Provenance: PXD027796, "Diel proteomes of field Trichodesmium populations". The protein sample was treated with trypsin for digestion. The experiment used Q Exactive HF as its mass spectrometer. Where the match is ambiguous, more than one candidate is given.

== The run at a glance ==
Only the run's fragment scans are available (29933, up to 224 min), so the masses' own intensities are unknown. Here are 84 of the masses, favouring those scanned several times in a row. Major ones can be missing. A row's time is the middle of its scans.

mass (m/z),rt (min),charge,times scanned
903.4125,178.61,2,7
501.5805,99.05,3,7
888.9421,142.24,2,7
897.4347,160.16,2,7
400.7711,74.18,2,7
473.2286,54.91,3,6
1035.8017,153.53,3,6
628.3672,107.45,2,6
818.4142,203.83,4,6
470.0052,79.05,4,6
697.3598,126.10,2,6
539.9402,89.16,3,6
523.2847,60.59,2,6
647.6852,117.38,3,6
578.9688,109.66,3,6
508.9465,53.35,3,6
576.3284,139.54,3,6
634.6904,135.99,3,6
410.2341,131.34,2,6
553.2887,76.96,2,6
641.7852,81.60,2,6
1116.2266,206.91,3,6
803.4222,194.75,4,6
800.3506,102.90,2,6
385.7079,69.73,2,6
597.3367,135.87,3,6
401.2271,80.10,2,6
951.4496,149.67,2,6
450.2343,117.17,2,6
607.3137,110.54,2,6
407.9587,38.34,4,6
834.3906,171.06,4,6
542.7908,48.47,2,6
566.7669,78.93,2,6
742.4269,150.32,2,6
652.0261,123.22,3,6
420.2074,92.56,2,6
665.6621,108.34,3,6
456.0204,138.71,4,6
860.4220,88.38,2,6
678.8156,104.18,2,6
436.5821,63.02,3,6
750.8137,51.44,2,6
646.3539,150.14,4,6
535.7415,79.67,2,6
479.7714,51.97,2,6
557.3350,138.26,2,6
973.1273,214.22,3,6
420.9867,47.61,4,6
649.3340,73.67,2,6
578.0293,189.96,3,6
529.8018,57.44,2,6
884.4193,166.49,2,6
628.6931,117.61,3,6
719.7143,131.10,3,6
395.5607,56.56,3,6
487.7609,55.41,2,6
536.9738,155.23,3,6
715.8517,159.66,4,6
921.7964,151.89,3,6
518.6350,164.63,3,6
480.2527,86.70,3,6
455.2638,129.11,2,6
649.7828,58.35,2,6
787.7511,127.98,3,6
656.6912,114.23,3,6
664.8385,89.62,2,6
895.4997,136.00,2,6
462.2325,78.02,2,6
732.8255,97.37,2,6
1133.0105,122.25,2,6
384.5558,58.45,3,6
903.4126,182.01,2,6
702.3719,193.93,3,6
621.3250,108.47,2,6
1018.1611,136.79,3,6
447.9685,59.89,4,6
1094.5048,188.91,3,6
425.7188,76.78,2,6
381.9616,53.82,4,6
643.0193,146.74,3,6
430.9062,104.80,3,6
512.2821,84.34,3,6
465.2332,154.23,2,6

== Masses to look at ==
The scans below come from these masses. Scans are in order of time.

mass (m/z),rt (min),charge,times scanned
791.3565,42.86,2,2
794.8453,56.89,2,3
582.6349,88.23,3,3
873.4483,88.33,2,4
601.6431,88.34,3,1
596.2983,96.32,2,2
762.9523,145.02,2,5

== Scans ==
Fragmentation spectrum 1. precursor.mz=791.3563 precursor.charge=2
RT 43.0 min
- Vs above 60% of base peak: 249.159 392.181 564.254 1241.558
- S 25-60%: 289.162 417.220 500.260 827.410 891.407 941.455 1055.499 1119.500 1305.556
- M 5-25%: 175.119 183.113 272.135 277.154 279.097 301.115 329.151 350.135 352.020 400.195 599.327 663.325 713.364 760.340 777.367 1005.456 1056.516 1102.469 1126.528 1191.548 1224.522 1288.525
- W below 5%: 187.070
Candidates:
1. IYDANNNNVM[Oxidation]QNR | 99%
Interpreted peaks: [(175.119, "y1"), (289.162, "y2"), (417.220, "y3"), (564.254, "y4"), (663.325, "y5"), (777.367, "y6"), (891.407, "y7"), (1005.456, "y8"), (1119.500, "y9"), (1305.556, "y11"), (277.154, "b2"), (392.181, "b3"), (272.135, "y2-NH3"), (400.195, "y3-NH3"), (500.260, "y4-CH4SO"), (599.327, "y5-CH4SO"), (713.364, "y6-CH4SO"), (760.340, "y6-NH3"), (827.410, "y7-CH4SO"), (941.455, "y8-CH4SO"), (1055.499, "y9-CH4SO"), (1102.469, "y9-NH3"), (1126.528, "y10-CH4SO"), (1241.558, "y11-CH4SO"), (1288.525, "y11-NH3"), (249.159, "a2"), (187.070, "DA internal"), (279.097, "YD internal"), (301.115, "DAN internal"), (350.135, "YDA internal")]

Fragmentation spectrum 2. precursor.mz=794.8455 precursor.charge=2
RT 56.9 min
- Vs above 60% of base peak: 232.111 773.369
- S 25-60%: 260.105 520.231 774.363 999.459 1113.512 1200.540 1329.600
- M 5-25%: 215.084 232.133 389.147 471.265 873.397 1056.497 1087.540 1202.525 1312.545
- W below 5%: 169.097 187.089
Candidates:
1. C[Carbamidomethyl]VESGGPEPGVGC[Carbamidomethyl]AGR | 90%
Interpreted peaks: [(520.231, "y5"), (773.369, "y8"), (999.459, "y10"), (1056.497, "y11"), (1113.512, "y12"), (1200.540, "y13"), (1329.600, "y14"), (260.105, "b2"), (389.147, "b3"), (1312.545, "y14-NH3"), (232.111, "a2")]

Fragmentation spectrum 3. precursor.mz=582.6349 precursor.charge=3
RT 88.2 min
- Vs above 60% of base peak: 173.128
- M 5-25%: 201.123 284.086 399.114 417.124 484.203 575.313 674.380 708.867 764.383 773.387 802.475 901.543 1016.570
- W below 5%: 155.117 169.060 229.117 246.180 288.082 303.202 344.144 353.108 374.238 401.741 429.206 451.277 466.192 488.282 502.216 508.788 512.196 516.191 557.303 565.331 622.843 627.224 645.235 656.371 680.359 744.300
Candidates:
1. TVEGDDIDVKVSNAGVK | 99%
Interpreted peaks: [(246.180, "y2"), (303.202, "y3"), (374.238, "y4"), (488.282, "y5"), (575.313, "y6"), (674.380, "y7"), (802.475, "y8"), (401.741, "y8²⁺"), (901.543, "y9"), (451.277, "y9²⁺"), (1016.570, "y10"), (508.788, "y10²⁺"), (565.331, "y11²⁺"), (622.843, "y12²⁺"), (680.359, "y13²⁺"), (708.867, "y14²⁺"), (773.387, "y15²⁺"), (201.123, "b2"), (502.216, "b5"), (557.303, "y6-H2O"), (656.371, "y7-H2O"), (764.383, "y15-H2O²⁺"), (484.203, "b5-H2O"), (173.128, "a2"), (229.117, "VE internal"), (288.082, "GDD internal"), (344.144, "DDI internal"), (417.124, "EGDD internal")]

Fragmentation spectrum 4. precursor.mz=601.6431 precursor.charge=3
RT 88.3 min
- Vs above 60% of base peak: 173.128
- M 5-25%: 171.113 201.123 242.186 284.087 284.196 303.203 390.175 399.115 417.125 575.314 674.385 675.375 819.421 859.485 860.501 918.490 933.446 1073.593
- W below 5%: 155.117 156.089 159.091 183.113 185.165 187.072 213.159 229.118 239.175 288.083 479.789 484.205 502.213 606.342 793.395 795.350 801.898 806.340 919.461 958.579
Relative to scan 3, the neutral mass is about 57.02 Da heavier. Recurring here: scan 3's b2, b5, y3, y6 and y7. Moved by the same mass, divided by the ion's charge: scan 3's y8 to 859.485, y9 to 958.579, y9²⁺ to 479.789, y10 to 1073.593, y15²⁺ to 801.898.
Candidates:
1. TVEGDDIDVK[Carbamidomethyl]VSNAGVK | 90%
Interpreted peaks: [(303.203, "y3"), (575.314, "y6"), (674.385, "y7"), (859.485, "y8"), (958.579, "y9"), (479.789, "y9²⁺"), (1073.593, "y10"), (801.898, "y15²⁺"), (201.123, "b2"), (502.213, "b5"), (793.395, "y15-NH3²⁺"), (183.113, "b2-H2O"), (484.205, "b5-H2O"), (173.128, "a2"), (187.072, "EG internal"), (229.118, "VE internal"), (288.083, "GDD internal"), (417.125, "EGDD internal")]

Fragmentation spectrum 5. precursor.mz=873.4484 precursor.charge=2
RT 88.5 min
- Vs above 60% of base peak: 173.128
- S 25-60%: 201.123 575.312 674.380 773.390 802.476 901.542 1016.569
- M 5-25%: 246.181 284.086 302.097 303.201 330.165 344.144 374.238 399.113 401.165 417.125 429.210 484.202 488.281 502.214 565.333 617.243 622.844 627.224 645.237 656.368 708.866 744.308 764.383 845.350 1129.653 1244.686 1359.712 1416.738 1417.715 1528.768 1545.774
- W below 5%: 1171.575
Same neutral mass as scan 3, in a different charge state and at about the same time. The peaks in common include that scan's y7, y8, y9, y10, y11²⁺, y12²⁺, y14²⁺ and y15²⁺.
Candidates:
1. TVEGDDIDVKVSNAGVK | 99%
Interpreted peaks: [(246.181, "y2"), (303.201, "y3"), (374.238, "y4"), (488.281, "y5"), (575.312, "y6"), (674.380, "y7"), (802.476, "y8"), (901.542, "y9"), (1016.569, "y10"), (1129.653, "y11"), (565.333, "y11²⁺"), (1244.686, "y12"), (622.844, "y12²⁺"), (1359.712, "y13"), (1416.738, "y14"), (708.866, "y14²⁺"), (1545.774, "y15"), (773.390, "y15²⁺"), (201.123, "b2"), (330.165, "b3"), (502.214, "b5"), (617.243, "b6"), (845.350, "b8"), (1171.575, "b11"), (656.368, "y7-H2O"), (764.383, "y15-H2O²⁺"), (484.202, "b5-H2O"), (173.128, "a2"), (284.086, "EGD-H2O internal"), (302.097, "EGD internal"), (344.144, "DDI internal"), (401.165, "VEGD internal"), (417.125, "EGDD internal")]

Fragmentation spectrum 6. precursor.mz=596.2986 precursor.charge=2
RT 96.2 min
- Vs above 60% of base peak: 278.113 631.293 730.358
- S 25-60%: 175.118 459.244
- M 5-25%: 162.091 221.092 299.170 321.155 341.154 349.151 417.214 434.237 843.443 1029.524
Candidates:
1. YGGALVGDFHR | 99%
Interpreted peaks: [(175.118, "y1"), (459.244, "y3"), (631.293, "y5"), (730.358, "y6"), (843.443, "y7"), (221.092, "b2"), (278.113, "b3"), (349.151, "b4"), (321.155, "a4"), (299.170, "GGAL internal")]

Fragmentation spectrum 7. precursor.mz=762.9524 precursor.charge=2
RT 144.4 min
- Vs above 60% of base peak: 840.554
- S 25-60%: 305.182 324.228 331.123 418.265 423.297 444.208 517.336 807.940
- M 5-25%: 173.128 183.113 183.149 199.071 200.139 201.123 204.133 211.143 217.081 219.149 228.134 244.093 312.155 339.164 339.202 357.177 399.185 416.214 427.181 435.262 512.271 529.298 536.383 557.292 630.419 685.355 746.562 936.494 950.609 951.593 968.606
Candidates: none found

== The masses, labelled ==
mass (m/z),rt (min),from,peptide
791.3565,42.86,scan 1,IYDANNNNVM[Oxidation]QNR
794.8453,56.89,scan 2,C[Carbamidomethyl]VESGGPEPGVGC[Carbamidomethyl]AGR
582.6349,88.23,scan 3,TVEGDDIDVKVSNAGVK
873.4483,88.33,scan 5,TVEGDDIDVKVSNAGVK
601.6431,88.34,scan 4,TVEGDDIDVK[Carbamidomethyl]VSNAGVK
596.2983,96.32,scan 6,YGGALVGDFHR
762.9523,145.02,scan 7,not assigned